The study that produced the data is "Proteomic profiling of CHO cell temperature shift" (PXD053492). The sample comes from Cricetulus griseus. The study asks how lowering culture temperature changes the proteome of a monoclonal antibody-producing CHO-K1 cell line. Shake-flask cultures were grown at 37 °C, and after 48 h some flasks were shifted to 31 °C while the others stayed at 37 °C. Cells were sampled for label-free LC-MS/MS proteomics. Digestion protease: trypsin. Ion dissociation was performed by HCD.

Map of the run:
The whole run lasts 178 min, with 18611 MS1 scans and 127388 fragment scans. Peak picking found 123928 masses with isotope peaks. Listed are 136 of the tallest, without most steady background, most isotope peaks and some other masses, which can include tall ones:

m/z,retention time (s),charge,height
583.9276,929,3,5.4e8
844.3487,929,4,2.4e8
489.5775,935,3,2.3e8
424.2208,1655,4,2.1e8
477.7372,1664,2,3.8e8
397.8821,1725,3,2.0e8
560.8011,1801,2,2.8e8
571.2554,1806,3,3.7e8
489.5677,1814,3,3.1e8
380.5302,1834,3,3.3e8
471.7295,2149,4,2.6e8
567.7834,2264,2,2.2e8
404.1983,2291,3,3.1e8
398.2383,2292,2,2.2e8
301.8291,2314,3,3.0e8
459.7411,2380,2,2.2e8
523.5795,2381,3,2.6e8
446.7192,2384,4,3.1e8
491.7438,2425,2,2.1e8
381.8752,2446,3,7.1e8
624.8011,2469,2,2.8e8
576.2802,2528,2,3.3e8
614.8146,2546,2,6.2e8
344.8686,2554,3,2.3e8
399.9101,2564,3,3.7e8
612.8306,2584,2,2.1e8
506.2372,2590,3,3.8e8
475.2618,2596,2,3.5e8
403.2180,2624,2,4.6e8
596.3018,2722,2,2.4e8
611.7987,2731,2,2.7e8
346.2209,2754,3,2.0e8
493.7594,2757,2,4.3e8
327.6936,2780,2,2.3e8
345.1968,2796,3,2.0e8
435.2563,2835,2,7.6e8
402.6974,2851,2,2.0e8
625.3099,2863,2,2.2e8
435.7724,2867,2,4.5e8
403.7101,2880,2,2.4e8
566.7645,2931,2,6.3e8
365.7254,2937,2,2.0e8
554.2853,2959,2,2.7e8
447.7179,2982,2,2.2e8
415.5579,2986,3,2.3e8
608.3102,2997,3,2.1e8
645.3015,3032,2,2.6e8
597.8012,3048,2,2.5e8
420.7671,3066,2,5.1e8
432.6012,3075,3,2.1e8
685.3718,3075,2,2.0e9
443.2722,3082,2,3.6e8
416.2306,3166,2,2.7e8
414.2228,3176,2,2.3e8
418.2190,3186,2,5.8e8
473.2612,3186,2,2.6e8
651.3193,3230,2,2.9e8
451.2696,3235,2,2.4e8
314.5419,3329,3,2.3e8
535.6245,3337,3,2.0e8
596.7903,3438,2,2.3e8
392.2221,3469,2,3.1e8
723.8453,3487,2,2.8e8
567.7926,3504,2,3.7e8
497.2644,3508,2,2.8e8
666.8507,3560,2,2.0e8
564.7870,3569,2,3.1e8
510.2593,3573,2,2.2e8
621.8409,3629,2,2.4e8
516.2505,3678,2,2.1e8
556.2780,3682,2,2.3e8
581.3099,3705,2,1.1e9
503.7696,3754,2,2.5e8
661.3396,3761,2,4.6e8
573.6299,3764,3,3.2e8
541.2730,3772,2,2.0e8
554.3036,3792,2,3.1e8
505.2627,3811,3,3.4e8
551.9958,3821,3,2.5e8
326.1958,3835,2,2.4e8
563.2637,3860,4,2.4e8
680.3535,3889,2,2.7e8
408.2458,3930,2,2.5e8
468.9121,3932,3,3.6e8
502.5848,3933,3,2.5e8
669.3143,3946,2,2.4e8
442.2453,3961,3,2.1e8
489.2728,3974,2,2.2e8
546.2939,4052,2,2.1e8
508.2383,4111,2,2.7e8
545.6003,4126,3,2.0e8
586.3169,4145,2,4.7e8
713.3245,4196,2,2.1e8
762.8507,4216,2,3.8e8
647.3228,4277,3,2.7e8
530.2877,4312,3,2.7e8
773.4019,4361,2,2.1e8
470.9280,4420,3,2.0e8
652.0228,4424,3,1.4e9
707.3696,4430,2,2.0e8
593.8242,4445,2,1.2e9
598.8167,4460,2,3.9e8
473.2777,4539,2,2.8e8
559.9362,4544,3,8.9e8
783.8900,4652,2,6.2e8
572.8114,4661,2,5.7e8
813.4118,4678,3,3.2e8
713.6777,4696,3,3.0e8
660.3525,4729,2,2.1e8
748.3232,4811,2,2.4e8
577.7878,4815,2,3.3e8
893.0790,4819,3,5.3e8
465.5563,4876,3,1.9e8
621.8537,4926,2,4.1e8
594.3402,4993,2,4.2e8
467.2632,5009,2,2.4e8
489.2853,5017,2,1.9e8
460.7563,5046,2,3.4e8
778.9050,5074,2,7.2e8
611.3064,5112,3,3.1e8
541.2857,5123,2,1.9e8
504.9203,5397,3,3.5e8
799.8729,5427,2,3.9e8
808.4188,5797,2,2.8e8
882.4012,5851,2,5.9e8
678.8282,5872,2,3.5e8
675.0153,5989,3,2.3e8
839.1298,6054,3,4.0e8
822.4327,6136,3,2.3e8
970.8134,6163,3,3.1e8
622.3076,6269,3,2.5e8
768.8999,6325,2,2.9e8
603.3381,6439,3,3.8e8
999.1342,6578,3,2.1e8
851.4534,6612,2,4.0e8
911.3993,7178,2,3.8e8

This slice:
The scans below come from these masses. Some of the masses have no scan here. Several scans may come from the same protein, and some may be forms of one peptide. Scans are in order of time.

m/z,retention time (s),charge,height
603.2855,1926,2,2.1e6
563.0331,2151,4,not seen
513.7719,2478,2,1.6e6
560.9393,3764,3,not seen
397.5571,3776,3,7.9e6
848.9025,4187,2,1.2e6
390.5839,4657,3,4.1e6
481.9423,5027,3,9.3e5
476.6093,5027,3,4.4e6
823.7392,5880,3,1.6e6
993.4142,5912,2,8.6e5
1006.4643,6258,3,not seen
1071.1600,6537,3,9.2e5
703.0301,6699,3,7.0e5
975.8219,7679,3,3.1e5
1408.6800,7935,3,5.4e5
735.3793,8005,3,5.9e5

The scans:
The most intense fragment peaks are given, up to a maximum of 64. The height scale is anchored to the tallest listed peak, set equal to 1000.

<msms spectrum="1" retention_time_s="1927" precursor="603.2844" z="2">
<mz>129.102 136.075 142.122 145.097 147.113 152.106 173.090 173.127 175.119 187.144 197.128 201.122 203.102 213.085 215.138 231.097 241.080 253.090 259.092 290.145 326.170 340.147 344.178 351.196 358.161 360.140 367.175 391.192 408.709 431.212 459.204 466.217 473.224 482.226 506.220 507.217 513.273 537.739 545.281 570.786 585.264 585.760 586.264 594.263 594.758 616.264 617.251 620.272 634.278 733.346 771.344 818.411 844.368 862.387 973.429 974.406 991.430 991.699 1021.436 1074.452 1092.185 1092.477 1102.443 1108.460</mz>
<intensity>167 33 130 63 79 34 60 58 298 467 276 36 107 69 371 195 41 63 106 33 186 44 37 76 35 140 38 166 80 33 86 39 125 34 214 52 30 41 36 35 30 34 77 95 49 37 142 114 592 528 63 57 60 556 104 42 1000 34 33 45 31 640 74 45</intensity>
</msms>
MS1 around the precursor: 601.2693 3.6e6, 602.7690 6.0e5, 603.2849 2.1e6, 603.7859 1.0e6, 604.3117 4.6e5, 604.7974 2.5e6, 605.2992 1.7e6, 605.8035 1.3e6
Fragment annotation: 175.119 (y1 +R) | 290.145 (y2 +D) | 391.192 (y3 +T) | 506.220 (y4 +D) | 634.278 (y5 +Q) | 733.346 (y6 +V) | 367.175 (y6 2+) | 862.387 (y7 +E) | 991.430 (y8 +E) | 1092.477 (y9 +T) | 215.138 (b2 +IT) | 344.178 (b3 +E) | 473.224 (b4 +E) | 616.264 (y5-H2O) | 617.251 (y5-NH3) | 974.406 (y8-NH3) | 537.739 (y9-H2O 2+) | 197.128 (b2-H2O) | 326.170 (b3-H2O) | 187.144 (a2) | 203.102 (internal-TE-CO) | 213.085 (internal-TE-H2O) | 231.097 (internal-TE) | 241.080 (internal-EE-H2O) | 259.092 (internal-EE) | 340.147 (internal-EEV-H2O) | 358.161 (internal-EEV) | 360.140 (internal-TEE) | 459.204 (internal-TEEV)
Candidate sequences:
1. ITEEVQDTDR	firm, 99%

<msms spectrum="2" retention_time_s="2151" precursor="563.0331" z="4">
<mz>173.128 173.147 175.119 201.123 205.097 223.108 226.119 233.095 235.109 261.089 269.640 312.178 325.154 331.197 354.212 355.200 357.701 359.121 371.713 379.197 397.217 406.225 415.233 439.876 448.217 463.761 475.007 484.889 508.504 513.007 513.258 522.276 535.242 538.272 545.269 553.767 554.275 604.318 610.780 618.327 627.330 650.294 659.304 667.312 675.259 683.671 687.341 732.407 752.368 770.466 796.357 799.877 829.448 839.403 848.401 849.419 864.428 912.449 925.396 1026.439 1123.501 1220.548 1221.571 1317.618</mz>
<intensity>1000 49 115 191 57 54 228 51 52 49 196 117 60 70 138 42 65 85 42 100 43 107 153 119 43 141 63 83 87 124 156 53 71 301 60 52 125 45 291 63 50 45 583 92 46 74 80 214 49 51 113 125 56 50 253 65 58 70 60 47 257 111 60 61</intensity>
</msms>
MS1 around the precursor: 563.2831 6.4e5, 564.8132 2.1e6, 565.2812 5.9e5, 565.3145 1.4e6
Fragment annotation: 175.119 (y1 +R) | 312.178 (y2 +H) | 538.272 (y4 +PE) | 269.640 (y4 2+) | 667.312 (y5 +E) | 223.108 (y5 3+) | 796.357 (y6 +E) | 925.396 (y7 +E) | 1026.439 (y8 +T) | 1123.501 (y9 +P) | 1220.548 (y10 +P) | 610.780 (y10 2+) | 1317.618 (y11 +P) | 659.304 (y11 2+) | 439.876 (y11 3+) | 799.877 (y14 2+ +PPS) | 848.401 (y15 2+ +P) | 912.449 (y16 2+ +K) | 683.671 (y18 3+ +PQ) | 513.007 (y18 4+) | 201.123 (b2 +TV) | 650.294 (y5-NH3) | 325.154 (y5-H2O 2+) | 839.403 (y15-H2O 2+) | 173.128 (a2) | 226.119 (internal-PQ) | 354.212 (internal-PQK) | 379.197 (internal-PPPS) | 513.258 (y18 4+ isotope)
Candidate sequences:
1. TVPQKPPPSPPPTEEEPEHR	firm, 99%

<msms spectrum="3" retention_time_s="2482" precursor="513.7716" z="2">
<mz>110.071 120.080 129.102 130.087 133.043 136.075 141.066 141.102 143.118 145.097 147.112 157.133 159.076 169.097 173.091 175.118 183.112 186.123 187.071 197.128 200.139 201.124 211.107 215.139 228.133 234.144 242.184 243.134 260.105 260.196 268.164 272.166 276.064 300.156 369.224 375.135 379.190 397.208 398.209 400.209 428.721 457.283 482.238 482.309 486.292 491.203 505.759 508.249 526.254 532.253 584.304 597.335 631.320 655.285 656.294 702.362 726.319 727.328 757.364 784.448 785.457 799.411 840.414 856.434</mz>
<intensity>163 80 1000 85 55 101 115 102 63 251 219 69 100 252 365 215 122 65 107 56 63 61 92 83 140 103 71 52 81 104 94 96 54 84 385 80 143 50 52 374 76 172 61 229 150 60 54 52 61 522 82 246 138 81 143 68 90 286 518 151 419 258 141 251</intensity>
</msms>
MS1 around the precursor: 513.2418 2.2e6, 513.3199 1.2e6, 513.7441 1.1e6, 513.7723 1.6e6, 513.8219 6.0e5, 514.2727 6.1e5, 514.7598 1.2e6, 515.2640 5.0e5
Fragment annotation: 147.112 (y1 +K) | 532.253 (y5) | 631.320 (y6 +V) | 702.362 (y7 +A) | 799.411 (y8 +P) | 400.209 (y8 2+) | 228.133 (b2 +LN) | 129.102 (y1-H2O) | 130.087 (y1-NH3) | 186.123 (y2-H2O) | 211.107 (b2-NH3) | 200.139 (a2) | 133.043 (Imm-C(cam))
Candidate sequences:
1. LNPAVPC(cam)AGK	firm, 99%
Likely co-fragmented peptide: TAVC(cam)DIPPR, charge 2, m/z 514.76; its peaks: 173.091 (b2) | 175.118 (y1) | 369.224 (y3) | 482.309 (y4) | 597.335 (y5) | 757.364 (y6) | 856.434 (y7)

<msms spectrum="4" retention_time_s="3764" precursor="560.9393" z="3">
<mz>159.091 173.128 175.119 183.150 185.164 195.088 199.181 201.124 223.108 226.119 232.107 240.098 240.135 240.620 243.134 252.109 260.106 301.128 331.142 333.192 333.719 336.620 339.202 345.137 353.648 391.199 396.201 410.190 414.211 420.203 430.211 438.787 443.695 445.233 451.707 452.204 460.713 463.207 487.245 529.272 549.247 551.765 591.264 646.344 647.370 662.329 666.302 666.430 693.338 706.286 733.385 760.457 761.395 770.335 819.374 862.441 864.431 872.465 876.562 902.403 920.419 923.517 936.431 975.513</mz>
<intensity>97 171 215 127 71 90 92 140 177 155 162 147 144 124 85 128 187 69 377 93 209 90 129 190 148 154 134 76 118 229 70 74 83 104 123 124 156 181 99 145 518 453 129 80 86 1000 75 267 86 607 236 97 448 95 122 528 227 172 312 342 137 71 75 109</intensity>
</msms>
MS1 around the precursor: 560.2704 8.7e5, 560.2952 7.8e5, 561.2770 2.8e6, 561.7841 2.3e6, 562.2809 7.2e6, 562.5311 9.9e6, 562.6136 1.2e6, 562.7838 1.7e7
Fragment annotation: 175.119 (y1 +R) | 420.203 (y3 +MN) | 549.247 (y4 +E) | 662.329 (y5 +L) | 761.395 (y6 +V) | 862.441 (y7 +T) | 975.513 (y8 +L) | 195.088 (b2 +HG) | 252.109 (b3 +G) | 463.207 (b5 +PN) | 232.107 (b5 2+) | 591.264 (b6 +Q) | 706.286 (b7 +D) | 353.648 (b7 2+) | 819.374 (b8 +L) | 410.190 (b8 2+) | 920.419 (b9 +T) | 460.713 (b9 2+) | 345.137 (b7-NH3 2+) | 902.403 (b9-H2O) | 451.707 (b9-H2O 2+) | 452.204 (b9-NH3 2+) | 173.128 (internal-TV-CO) | 201.124 (internal-TV) | 243.134 (internal-LE)
Candidate sequences:
1. HGGPNQDLTVLEMNR	firm, 99%

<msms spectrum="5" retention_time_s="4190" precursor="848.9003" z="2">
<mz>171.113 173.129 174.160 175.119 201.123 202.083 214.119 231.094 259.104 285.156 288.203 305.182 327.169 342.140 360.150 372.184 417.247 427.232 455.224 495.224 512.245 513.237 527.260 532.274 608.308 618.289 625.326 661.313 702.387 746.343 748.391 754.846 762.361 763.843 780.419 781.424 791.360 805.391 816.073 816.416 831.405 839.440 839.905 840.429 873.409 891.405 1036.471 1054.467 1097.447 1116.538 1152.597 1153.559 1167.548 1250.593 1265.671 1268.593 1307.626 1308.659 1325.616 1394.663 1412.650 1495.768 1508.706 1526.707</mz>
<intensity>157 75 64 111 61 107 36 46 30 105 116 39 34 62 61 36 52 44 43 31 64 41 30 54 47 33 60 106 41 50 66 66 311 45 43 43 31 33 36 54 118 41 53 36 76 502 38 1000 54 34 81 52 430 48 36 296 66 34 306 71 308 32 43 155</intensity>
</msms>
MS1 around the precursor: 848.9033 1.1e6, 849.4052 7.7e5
Fragment annotation: 175.119 (y1 +R) | 288.203 (y2 +L) | 417.247 (y3 +E) | 532.274 (y4 +D) | 661.313 (y5 +E) | 762.361 (y6 +T) | 891.405 (y7 +E) | 1054.467 (y8 +Y) | 1167.548 (y9 +L) | 1268.593 (y10 +T) | 1325.616 (y11 +G) | 1412.650 (y12 +S) | 1526.707 (y13 +N) | 763.843 (y13 2+) | 171.113 (b2 +AV) | 285.156 (b3 +N) | 372.184 (b4 +S) | 1036.471 (y8-H2O) | 1250.593 (y10-H2O) | 1307.626 (y11-H2O) | 1394.663 (y12-H2O) | 1508.706 (y13-H2O) | 754.846 (y13-H2O 2+) | 512.245 (b6-H2O) | 513.237 (b6-NH3) | 625.326 (b7-H2O) | 839.905 (prec-H2O 2+) | 202.083 (internal-NS) | 214.119 (internal-VN) | 259.104 (internal-NSG) | 360.150 (internal-NSGT)
Candidate sequences:
1. AVNSGTLYETEDELR	firm, 99%

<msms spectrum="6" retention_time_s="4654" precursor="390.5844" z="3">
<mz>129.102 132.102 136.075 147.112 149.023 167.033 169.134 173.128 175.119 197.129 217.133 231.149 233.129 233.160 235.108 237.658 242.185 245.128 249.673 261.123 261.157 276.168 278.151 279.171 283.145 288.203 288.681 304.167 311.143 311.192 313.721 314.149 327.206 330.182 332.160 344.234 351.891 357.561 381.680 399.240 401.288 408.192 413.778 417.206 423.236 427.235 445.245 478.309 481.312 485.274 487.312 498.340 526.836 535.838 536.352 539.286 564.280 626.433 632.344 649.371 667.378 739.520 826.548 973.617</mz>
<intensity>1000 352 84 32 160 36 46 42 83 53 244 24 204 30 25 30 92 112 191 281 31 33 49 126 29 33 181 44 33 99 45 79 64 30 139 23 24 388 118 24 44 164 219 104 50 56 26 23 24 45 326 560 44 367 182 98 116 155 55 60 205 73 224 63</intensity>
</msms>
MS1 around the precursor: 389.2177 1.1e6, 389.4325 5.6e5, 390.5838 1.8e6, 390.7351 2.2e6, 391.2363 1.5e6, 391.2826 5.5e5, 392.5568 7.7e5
Fragment annotation: 175.119 (y1 +R) | 288.203 (y2 +L) | 498.340 (y4 +IP) | 249.673 (y4 2+) | 129.102 (b2 2+ +KK) | 481.312 (y4-NH3) | 327.206 (b3-NH3)
Candidate sequences:
1. KKSNTIIPLR	tentative, 45%

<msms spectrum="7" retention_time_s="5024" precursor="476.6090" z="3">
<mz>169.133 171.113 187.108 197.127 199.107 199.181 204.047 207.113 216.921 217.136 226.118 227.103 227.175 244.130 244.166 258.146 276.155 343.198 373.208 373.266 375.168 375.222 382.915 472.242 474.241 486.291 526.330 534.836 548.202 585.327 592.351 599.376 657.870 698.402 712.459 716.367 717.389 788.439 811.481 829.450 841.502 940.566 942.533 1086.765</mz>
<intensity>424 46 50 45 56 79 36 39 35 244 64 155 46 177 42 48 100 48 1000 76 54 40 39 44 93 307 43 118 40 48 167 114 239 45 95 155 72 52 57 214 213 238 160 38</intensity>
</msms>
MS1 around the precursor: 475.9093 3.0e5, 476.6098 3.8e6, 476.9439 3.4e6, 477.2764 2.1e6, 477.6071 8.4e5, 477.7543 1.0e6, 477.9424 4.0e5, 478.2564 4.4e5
Fragment annotation: 276.155 (y2 +EK) | 373.208 (y3 +P) | 187.108 (y3 2+) | 486.291 (y4 +L) | 599.376 (y5 +L) | 712.459 (y6 +L) | 841.502 (y7 +E) | 940.566 (y8 +V) | 534.836 (y9 2+ +K) | 592.351 (y10 2+ +D) | 657.870 (y11 2+ +M) | 716.367 (b6) | 829.450 (b7 +L) | 942.533 (b8 +L) | 258.146 (y2-H2O) | 217.136 (a2) | 199.107 (internal-PE-CO) | 199.181 (internal-LL-CO) | 227.103 (internal-PE) | 227.175 (internal-LL) | 244.130 (internal-DK) | 343.198 (internal-DKV) | 375.168 (internal-MDK) | 472.242 (internal-DKVE) | 474.241 (internal-MDKV)
Candidate sequences:
1. LMDKVELLLPEK	firm, 99%

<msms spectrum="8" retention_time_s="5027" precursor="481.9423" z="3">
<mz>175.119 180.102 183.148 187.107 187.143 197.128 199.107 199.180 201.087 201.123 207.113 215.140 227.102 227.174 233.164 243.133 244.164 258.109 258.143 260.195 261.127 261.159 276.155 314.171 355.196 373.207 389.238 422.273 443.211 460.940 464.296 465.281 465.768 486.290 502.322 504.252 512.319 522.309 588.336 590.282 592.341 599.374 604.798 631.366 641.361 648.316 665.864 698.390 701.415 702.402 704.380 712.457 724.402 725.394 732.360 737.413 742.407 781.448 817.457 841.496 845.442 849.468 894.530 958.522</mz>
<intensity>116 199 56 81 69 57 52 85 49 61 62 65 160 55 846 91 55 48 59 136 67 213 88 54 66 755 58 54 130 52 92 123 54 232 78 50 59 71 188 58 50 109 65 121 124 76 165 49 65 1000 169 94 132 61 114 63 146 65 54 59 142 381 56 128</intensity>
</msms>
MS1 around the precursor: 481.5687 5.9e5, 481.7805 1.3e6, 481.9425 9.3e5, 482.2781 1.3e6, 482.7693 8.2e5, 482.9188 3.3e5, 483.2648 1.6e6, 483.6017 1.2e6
Compared with scan 7, this peptide measures about 16.00 Da heavier. The peaks in common include that scan's y2, y3, y3 2+, y4, y5, y6, y7 and y10 2+. Moved by the same mass, divided by the ion's charge: that scan's b6 to 732.360, b7 to 845.442, b8 to 958.522, y11 2+ to 665.864.
Fragment annotation: 276.155 (y2 +EK) | 373.207 (y3 +P) | 187.107 (y3 2+) | 486.290 (y4 +L) | 599.374 (y5 +L) | 712.457 (y6 +L) | 841.496 (y7 +E) | 592.341 (y10 2+ +DKV) | 665.864 (y11 2+ +M(ox)) | 261.127 (b2 +LM(ox)) | 504.252 (b4 +DK) | 732.360 (b6 +VE) | 845.442 (b7 +L) | 958.522 (b8 +L) | 258.143 (y2-H2O) | 355.196 (y3-H2O) | 197.128 (b2-CH4SO) | 781.448 (b7-CH4SO) | 894.530 (b8-CH4SO)
Candidate sequences:
1. LM(ox)DKVELLLPEK	firm, 99%
Likely co-fragmented peptide: IRLEETLEQLAK, charge 3, m/z 481.61; its peaks: 512.319 (b4) | 588.336 (y5) | 641.361 (b5) | 701.415 (y6) | 742.407 (b6)

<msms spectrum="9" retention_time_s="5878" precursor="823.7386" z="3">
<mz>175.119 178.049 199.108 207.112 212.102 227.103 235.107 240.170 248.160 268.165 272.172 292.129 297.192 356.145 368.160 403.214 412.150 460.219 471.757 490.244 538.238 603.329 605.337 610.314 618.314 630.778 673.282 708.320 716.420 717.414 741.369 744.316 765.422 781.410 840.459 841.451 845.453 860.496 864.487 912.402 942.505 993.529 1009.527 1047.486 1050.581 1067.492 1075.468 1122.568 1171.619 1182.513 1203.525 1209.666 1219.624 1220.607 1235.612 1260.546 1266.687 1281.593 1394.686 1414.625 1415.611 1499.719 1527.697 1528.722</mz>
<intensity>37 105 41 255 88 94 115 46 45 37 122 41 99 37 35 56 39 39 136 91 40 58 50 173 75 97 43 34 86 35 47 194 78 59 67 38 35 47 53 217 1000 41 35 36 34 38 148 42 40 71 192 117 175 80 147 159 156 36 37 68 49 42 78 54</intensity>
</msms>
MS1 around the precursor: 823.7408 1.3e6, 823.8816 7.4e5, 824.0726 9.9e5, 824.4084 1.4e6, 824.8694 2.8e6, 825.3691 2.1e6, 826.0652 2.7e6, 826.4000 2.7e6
Fragment annotation: 175.119 (y1 +R) | 403.214 (y3 +PM) | 490.244 (y4 +S) | 603.329 (y5 +L) | 716.420 (y6 +L) | 845.453 (y7 +E) | 942.505 (y8 +P) | 471.757 (y8 2+) | 1209.666 (y11 +PGI) | 605.337 (y11 2+) | 1266.687 (y12 +G) | 673.282 (b5) | 744.316 (b6 +A) | 912.402 (b8 +PA) | 1075.468 (b9 +Y) | 538.238 (b9 2+) | 1203.525 (b10 +Q) | 1260.546 (b11 +G) | 630.778 (b11 2+) | 1414.625 (b13 +PG) | 1527.697 (b14 +I) | 1499.719 (a14) | 199.108 (internal-PE-CO) | 207.112 (internal-AY-CO) | 212.102 (internal-GPG) | 227.103 (internal-PE) | 235.107 (internal-AY) | 268.165 (internal-PGI) | 292.129 (internal-YQ) | 460.219 (internal-PAYQ)
Candidate sequences:
1. EREEEAPAYQGPGIPELLSPMR	firm, 99%

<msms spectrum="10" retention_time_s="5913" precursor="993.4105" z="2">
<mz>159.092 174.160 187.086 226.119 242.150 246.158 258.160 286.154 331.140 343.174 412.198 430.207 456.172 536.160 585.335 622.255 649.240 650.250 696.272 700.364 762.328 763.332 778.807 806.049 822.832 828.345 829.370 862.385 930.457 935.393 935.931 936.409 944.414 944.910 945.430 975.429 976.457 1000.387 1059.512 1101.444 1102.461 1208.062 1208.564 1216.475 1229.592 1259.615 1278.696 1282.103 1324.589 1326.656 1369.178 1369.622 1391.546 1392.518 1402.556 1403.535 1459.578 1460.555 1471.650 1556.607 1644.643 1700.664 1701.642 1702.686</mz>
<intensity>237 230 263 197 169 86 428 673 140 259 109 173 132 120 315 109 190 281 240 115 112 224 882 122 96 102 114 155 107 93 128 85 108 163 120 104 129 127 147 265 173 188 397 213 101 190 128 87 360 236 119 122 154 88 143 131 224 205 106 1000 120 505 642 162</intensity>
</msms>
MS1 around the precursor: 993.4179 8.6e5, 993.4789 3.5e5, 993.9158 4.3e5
Fragment annotation: 828.345 (y6) | 1000.387 (y8 +GD) | 1101.444 (y9 +T) | 1216.475 (y10 +D) | 1402.556 (y12 +GE) | 1459.578 (y13 +G) | 1556.607 (y14 +P) | 778.807 (y14 2+) | 1700.664 (y16 +GS) | 286.154 (b2 +VW) | 343.174 (b3 +G) | 430.207 (b4 +S) | 412.198 (b4-H2O) | 258.160 (a2) | 331.140 (internal-WGS) | 456.172 (internal-PGGED) | 159.092 (Imm-W)
Candidate sequences:
1. VWGSPGGEDTGDRDEFDF	firm, 99%

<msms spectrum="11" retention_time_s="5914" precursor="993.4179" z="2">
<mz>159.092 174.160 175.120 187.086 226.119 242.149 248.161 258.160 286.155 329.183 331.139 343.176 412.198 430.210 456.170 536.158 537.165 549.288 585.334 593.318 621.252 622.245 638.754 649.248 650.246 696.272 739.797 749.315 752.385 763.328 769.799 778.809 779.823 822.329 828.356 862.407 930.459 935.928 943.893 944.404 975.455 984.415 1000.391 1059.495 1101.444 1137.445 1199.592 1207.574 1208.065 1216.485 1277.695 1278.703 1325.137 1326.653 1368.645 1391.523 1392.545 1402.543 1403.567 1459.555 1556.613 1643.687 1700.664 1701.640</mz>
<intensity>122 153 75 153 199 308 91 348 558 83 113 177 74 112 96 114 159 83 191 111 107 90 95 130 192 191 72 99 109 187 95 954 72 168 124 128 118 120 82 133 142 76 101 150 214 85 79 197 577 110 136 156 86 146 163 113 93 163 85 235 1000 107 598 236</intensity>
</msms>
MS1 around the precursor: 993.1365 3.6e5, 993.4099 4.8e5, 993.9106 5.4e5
The same precursor as scan 10 and at about the same time. The peaks in common include that scan's y8, y9, y10, y12, y13, y14, y14 2+ and y16.
Fragment annotation: 828.356 (y6) | 1000.391 (y8 +GD) | 1101.444 (y9 +T) | 1216.485 (y10 +D) | 1402.543 (y12 +GE) | 1459.555 (y13 +G) | 1556.613 (y14 +P) | 778.809 (y14 2+) | 822.329 (y15 2+ +S) | 1700.664 (y16 +G) | 943.893 (y17 2+ +W) | 286.155 (b2 +VW) | 343.176 (b3 +G) | 430.210 (b4 +S) | 779.823 (b15 2+) | 769.799 (y14-H2O 2+) | 412.198 (b4-H2O) | 258.160 (a2) | 984.415 (prec-H2O 2+) | 331.139 (internal-WGS) | 456.170 (internal-PGGED) | 159.092 (Imm-W)
Candidate sequences:
1. VWGSPGGEDTGDRDEFDF	good, 90%

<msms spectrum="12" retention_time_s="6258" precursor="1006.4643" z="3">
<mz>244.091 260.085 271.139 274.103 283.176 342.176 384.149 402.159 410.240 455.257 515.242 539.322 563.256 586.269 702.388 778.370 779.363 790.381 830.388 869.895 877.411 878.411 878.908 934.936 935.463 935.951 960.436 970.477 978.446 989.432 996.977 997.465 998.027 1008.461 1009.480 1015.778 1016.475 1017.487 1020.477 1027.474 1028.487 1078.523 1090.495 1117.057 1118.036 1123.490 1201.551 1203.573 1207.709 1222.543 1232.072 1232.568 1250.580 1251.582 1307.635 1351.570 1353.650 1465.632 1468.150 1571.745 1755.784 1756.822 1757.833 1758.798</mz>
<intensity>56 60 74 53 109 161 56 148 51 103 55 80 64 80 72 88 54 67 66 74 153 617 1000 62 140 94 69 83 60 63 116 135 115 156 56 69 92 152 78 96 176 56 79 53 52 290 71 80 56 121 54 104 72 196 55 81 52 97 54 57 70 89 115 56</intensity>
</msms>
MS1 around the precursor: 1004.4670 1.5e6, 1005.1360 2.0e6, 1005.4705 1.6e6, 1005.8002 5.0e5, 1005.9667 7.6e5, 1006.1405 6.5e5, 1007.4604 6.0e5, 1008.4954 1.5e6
Fragment annotation: 563.256 (y4) | 790.381 (y6 +NI) | 877.411 (y7 +S) | 1008.461 (y8 +M) | 1123.490 (y9 +D) | 1222.543 (y10 +V) | 1351.570 (y11 +E) | 1465.632 (y12 +N) | 1090.495 (b10) | 1203.573 (b11 +L)
Candidate sequences:
1. LKEAQNTCAMLTTFNEVDMSNIQEMR	good, 90%

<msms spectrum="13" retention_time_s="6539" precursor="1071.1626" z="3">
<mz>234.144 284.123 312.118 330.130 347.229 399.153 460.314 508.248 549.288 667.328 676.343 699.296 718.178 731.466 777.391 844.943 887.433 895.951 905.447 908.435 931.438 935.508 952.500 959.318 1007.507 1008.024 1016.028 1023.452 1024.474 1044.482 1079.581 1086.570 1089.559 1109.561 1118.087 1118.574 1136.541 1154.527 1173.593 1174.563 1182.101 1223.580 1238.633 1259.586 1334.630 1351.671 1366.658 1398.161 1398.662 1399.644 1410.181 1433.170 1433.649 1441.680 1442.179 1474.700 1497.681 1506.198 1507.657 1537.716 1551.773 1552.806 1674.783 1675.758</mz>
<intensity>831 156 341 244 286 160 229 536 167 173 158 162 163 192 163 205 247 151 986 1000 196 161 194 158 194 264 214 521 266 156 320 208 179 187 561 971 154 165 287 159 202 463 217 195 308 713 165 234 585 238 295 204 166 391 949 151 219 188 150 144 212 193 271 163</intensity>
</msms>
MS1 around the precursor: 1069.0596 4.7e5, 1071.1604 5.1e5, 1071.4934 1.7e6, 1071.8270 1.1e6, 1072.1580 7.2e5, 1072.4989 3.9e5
Fragment annotation: 234.144 (y2 +SK) | 549.288 (y5 +SLD) | 908.435 (y8 +PFD) | 1023.452 (y9 +D) | 1136.541 (y10 +L) | 1223.580 (y11 +S) | 1537.716 (y13 +WQ) | 508.248 (b5) | 676.343 (b7 +PA) | 777.391 (b8 +T) | 905.447 (b9 +Q) | 1259.586 (b12 +PQE) | 1674.783 (b16) | 1334.630 (y12-NH3) | 667.328 (y12-H2O 2+) | 887.433 (b9-H2O) | 699.296 (internal-PQETQD)
Candidate sequences:
1. HGALEPATQPQETQDAWQSLDPFDSLDSK	good, 90%

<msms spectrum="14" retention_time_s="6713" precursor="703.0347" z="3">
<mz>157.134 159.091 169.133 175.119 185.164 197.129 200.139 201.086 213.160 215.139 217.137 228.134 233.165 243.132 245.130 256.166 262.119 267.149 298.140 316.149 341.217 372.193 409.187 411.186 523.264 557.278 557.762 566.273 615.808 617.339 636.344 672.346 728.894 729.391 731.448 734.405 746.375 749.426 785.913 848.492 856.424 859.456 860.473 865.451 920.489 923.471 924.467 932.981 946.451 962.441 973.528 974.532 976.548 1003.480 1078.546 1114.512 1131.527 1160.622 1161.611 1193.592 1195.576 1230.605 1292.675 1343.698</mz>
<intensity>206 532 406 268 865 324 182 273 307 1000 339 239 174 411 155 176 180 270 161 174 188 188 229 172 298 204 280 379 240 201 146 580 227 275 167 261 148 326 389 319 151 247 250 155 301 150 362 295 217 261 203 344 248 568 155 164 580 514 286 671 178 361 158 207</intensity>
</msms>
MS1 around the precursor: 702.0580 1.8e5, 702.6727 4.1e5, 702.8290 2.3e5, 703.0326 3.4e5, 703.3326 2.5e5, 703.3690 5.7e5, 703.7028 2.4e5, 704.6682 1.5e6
Fragment annotation: 175.119 (y1 +R) | 617.339 (y5) | 746.375 (y6 +E) | 946.451 (y8 +AE) | 1003.480 (y9 +G) | 1131.527 (y10 +Q) | 566.273 (y10 2+) | 1230.605 (y11 +V) | 615.808 (y11 2+) | 1343.698 (y12 +L) | 672.346 (y12 2+) | 728.894 (y13 2+ +I) | 785.913 (y14 2+ +N) | 859.456 (y15 2+ +F) | 932.981 (y16 2+ +F) | 243.132 (b2 +EI) | 976.548 (b8) | 1161.611 (b10 +QG) | 1114.512 (y10-NH3) | 557.278 (y10-H2O 2+) | 557.762 (y10-NH3 2+) | 924.467 (y16-NH3 2+) | 372.193 (b3-H2O) | 215.139 (a2) | 185.164 (internal-LV-CO) | 200.139 (internal-NI-CO) | 201.086 (internal-AE) | 213.160 (internal-LV) | 228.134 (internal-NI) | 262.119 (internal-FN) | 341.217 (internal-NIL) | 409.187 (internal-FFN) | 729.391 (y13 2+ isotope)
Candidate sequences:
1. EIFFNILVQGAEEANKER	good, 90%

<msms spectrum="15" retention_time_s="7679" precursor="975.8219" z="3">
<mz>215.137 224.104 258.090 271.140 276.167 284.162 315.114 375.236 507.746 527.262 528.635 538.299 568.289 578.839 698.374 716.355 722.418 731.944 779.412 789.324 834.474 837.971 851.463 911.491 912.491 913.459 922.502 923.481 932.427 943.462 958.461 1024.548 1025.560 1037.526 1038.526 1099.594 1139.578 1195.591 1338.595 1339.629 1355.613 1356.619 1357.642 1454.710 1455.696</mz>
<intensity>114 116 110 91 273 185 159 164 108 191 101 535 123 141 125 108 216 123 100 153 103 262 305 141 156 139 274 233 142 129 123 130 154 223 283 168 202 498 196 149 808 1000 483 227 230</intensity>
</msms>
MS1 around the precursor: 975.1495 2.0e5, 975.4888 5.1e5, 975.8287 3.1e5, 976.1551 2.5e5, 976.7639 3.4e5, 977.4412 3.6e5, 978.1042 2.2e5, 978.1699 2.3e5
Fragment annotation: no ion series assigned
Candidate sequences: no reliable match
Some peaks fit a peptide that may have been co-isolated: TLSVNSLDVLGPC(cam)LVC(cam)GTDAEAIYVTR, charge 3, m/z 975.15; its peaks: 215.137 (b2) | 276.167 (y2) | 375.236 (y3) | 538.299 (y4) | 722.418 (y6) | 851.463 (y7) | 922.502 (y8) | 1037.526 (y9) | 1099.594 (b11) | 1195.591 (y11)

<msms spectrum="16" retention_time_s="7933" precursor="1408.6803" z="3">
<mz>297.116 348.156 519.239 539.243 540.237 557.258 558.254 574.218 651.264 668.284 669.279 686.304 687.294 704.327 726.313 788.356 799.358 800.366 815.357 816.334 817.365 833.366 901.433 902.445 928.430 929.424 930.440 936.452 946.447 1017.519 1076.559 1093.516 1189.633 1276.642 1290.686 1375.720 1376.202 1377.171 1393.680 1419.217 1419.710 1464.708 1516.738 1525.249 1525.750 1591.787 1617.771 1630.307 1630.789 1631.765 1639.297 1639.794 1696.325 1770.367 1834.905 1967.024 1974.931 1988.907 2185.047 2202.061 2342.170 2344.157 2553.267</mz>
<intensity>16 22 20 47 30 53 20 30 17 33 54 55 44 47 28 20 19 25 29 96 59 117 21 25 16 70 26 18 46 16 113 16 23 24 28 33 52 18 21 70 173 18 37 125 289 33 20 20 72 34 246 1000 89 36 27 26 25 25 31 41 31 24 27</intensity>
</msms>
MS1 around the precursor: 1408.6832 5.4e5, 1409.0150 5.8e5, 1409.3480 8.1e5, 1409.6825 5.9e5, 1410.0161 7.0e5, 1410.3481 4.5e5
Fragment annotation: 1076.559 (y9) | 1189.633 (y10 +L) | 1290.686 (y11 +T) | 2342.170 (y21) | 1276.642 (y23 2+ +PL) | 1419.217 (y26 2+ +SPT) | 1525.249 (y28 2+ +PD) | 1639.297 (y30 2+ +PM) | 557.258 (b5) | 686.304 (b6 +E) | 833.366 (b7 +F) | 946.447 (b8 +I) | 1516.738 (y28-NH3 2+) | 1630.307 (y30-H2O 2+) | 1630.789 (y30-NH3 2+) | 539.243 (b5-H2O) | 540.237 (b5-NH3) | 668.284 (b6-H2O) | 669.279 (b6-NH3) | 815.357 (b7-H2O) | 816.334 (b7-NH3) | 928.430 (b8-H2O) | 929.424 (b8-NH3) | 348.156 (internal-AEF) | 1419.710 (y26 2+ isotope) | 1525.750 (y28 2+ isotope) | 1639.794 (y30 2+ isotope)
Candidate sequences:
1. ELENAEFIPMPDSPTPLSAAFSESEKDTLPYEELQGLK picked at isotope +1	good, 90%

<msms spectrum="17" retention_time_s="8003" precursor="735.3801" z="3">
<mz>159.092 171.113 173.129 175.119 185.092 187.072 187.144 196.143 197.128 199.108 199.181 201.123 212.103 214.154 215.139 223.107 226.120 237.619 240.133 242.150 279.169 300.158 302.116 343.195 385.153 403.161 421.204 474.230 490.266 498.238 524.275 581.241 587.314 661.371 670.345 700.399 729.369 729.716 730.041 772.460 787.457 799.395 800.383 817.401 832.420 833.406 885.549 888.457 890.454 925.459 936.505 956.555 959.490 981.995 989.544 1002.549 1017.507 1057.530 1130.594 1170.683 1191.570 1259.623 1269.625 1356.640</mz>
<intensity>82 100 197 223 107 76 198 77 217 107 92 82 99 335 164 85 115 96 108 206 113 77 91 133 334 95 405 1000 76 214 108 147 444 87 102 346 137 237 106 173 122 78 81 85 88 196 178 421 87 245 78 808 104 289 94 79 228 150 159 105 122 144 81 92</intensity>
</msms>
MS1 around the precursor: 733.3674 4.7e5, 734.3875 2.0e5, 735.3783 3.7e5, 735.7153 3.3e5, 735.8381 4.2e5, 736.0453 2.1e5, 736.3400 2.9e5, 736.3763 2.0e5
Fragment annotation: 175.119 (y1 +R) | 474.230 (y4 +PSD) | 237.619 (y4 2+) | 587.314 (y5 +L) | 700.399 (y6 +L) | 888.457 (y8 +GM) | 1017.507 (y9 +E) | 1130.594 (y10 +L) | 1259.623 (y11 +E) | 832.420 (y14 2+ +FEK) | 925.459 (y16 2+ +GE) | 981.995 (y17 2+ +L) | 242.150 (b2 +QL) | 817.401 (b7) | 524.275 (b5-NH3) | 799.395 (b7-H2O) | 800.383 (b7-NH3) | 1057.530 (b9-NH3) | 214.154 (a2) | 729.369 (prec-H2O 3+) | 171.113 (internal-LG) | 185.092 (internal-PS) | 187.072 (internal-GE)
Candidate sequences:
1. QLLGEFEKELEGMLLPSDR	firm, 99%

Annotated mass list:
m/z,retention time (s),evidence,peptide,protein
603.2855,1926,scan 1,ITEEVQDTDR,Endoplasmic reticulum lectin (A0A061IMM8)
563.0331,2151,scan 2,TVPQKPPPSPPPTEEEPEHR,Endoplasmic reticulum lectin (A0A061IMM8)
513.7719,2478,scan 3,LNPAVPC(cam)AGK,Nek9
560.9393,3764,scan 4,HGGPNQDLTVLEMNR,Endoplasmic reticulum lectin (A0A061IMM8)
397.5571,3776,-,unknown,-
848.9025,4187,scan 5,AVNSGTLYETEDELR,Ncaph2
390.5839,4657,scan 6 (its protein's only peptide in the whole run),KKSNTIIPLR (only a guess),"Uncharacterized protein (A0A061HWC1), if the peptide is right (rests on one peptide)"
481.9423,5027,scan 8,LM(ox)DKVELLLPEK,Mpc2
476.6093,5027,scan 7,LMDKVELLLPEK,Mpc2
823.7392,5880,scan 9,EREEEAPAYQGPGIPELLSPMR,Endoplasmic reticulum lectin (A0A061IMM8)
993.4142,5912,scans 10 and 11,VWGSPGGEDTGDRDEFDF,Endoplasmic reticulum lectin (A0A061IMM8)
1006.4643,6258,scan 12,LKEAQNTCAMLTTFNEVDMSNIQEMR,Dlst
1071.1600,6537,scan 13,HGALEPATQPQETQDAWQSLDPFDSLDSK,Ncaph2
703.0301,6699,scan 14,EIFFNILVQGAEEANKER,Endoplasmic reticulum lectin (A0A061IMM8)
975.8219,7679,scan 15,unknown,-
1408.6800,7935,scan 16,ELENAEFIPMPDSPTPLSAAFSESEKDTLPYEELQGLK picked at isotope +1,Nek9
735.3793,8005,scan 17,QLLGEFEKELEGMLLPSDR,Endoplasmic reticulum lectin (A0A061IMM8)

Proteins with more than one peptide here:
- Scans 1, 2, 4, 9, 10, 11, 14 and 17: 7 peptides of Endoplasmic reticulum lectin (H671_1g1553, A0A061IMM8). These scans cover residues 85-106, 272-281, 432-450, 522-541, 551-565, 621-638 and 651-668 of its 668 residues.
- Scans 3 and 16: 2 peptides of Serine/threonine-protein kinase Nek9 (Nek9, A0A8C2QLT0). These scans cover residues 813-850 and 870-879 of its 975 residues.
- Scans 5 and 13: 2 peptides of Condensin-2 complex subunit H2 (Ncaph2, G3I2W4). These scans cover residues 105-119 and 294-322 of its 607 residues.